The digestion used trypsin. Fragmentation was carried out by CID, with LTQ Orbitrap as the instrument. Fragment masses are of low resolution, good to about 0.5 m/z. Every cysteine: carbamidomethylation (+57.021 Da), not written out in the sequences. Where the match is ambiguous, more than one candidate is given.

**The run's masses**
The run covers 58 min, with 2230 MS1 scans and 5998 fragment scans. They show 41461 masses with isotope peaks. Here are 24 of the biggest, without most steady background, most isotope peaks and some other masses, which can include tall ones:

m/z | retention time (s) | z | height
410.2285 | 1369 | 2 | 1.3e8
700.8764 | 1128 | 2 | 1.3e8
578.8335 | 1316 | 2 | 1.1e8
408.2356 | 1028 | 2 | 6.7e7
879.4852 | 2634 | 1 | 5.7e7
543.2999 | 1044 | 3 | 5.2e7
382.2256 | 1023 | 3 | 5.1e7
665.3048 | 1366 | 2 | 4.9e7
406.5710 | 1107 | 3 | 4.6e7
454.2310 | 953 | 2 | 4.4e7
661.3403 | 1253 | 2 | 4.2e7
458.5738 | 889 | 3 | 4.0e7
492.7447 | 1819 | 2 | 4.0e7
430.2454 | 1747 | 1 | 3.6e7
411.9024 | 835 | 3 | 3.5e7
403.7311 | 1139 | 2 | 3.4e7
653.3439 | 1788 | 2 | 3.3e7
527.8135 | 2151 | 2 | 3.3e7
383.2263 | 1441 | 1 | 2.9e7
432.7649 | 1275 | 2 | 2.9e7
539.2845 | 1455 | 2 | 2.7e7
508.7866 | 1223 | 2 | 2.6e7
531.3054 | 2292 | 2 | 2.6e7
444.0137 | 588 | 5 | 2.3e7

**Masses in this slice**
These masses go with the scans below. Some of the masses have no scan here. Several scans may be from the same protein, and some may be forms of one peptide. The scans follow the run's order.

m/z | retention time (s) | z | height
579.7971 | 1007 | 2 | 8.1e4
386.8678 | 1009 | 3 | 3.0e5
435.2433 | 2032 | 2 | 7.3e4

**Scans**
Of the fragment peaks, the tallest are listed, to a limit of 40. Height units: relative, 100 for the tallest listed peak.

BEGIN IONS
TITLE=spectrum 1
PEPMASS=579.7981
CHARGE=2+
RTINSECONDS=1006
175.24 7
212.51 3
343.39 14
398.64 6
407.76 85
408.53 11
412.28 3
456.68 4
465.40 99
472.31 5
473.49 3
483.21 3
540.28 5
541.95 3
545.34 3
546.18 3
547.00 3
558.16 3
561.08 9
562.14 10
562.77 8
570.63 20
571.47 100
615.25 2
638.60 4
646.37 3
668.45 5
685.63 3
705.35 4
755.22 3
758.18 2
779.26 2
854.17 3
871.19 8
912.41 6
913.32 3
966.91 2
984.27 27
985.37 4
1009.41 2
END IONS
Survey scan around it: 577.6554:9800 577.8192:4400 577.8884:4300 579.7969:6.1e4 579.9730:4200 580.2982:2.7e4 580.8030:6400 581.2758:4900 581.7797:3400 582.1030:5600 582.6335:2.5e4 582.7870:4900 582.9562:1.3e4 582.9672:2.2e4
First choice: NDDEGRALLR (99%)
Ion assignments: 175.24 y(1), 343.39 y(6)^2, 407.76 y(7)^2, 465.40 y(8)^2, 472.31 y(4), 570.63 precursor-H2O^2, 668.45 y(6)-NH3, 685.63 y(6), 758.18 b(7), 871.19 b(8), 912.41 y(8)-NH3, 913.32 y(8)-NH3+i, 984.27 b(9), 985.37 b(9)+i

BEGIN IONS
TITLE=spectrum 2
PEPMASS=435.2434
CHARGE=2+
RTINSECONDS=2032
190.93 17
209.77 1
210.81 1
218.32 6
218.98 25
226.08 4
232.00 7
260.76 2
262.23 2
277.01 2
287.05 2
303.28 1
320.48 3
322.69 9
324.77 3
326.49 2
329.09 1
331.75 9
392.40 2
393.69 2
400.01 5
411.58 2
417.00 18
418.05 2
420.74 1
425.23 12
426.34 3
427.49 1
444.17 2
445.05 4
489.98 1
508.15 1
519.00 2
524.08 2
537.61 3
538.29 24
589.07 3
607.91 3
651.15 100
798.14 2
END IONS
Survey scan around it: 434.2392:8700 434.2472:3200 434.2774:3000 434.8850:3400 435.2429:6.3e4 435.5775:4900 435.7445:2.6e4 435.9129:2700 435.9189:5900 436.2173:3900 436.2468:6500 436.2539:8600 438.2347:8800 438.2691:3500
First choice: FIAIYDK (80%) or FAIIYDK (10%)
The order of two neighbouring residues is in doubt.
Ion assignments (best match): 331.75 b(3), 417.00 a(4), 425.23 y(3), 426.34 y(3)+i, 445.05 b(4), 538.29 y(4)

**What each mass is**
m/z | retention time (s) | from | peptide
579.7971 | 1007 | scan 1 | NDDEGRALLR
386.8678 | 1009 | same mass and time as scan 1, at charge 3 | NDDEGRALLR
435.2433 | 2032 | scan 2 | FIAIYDK (uncertain)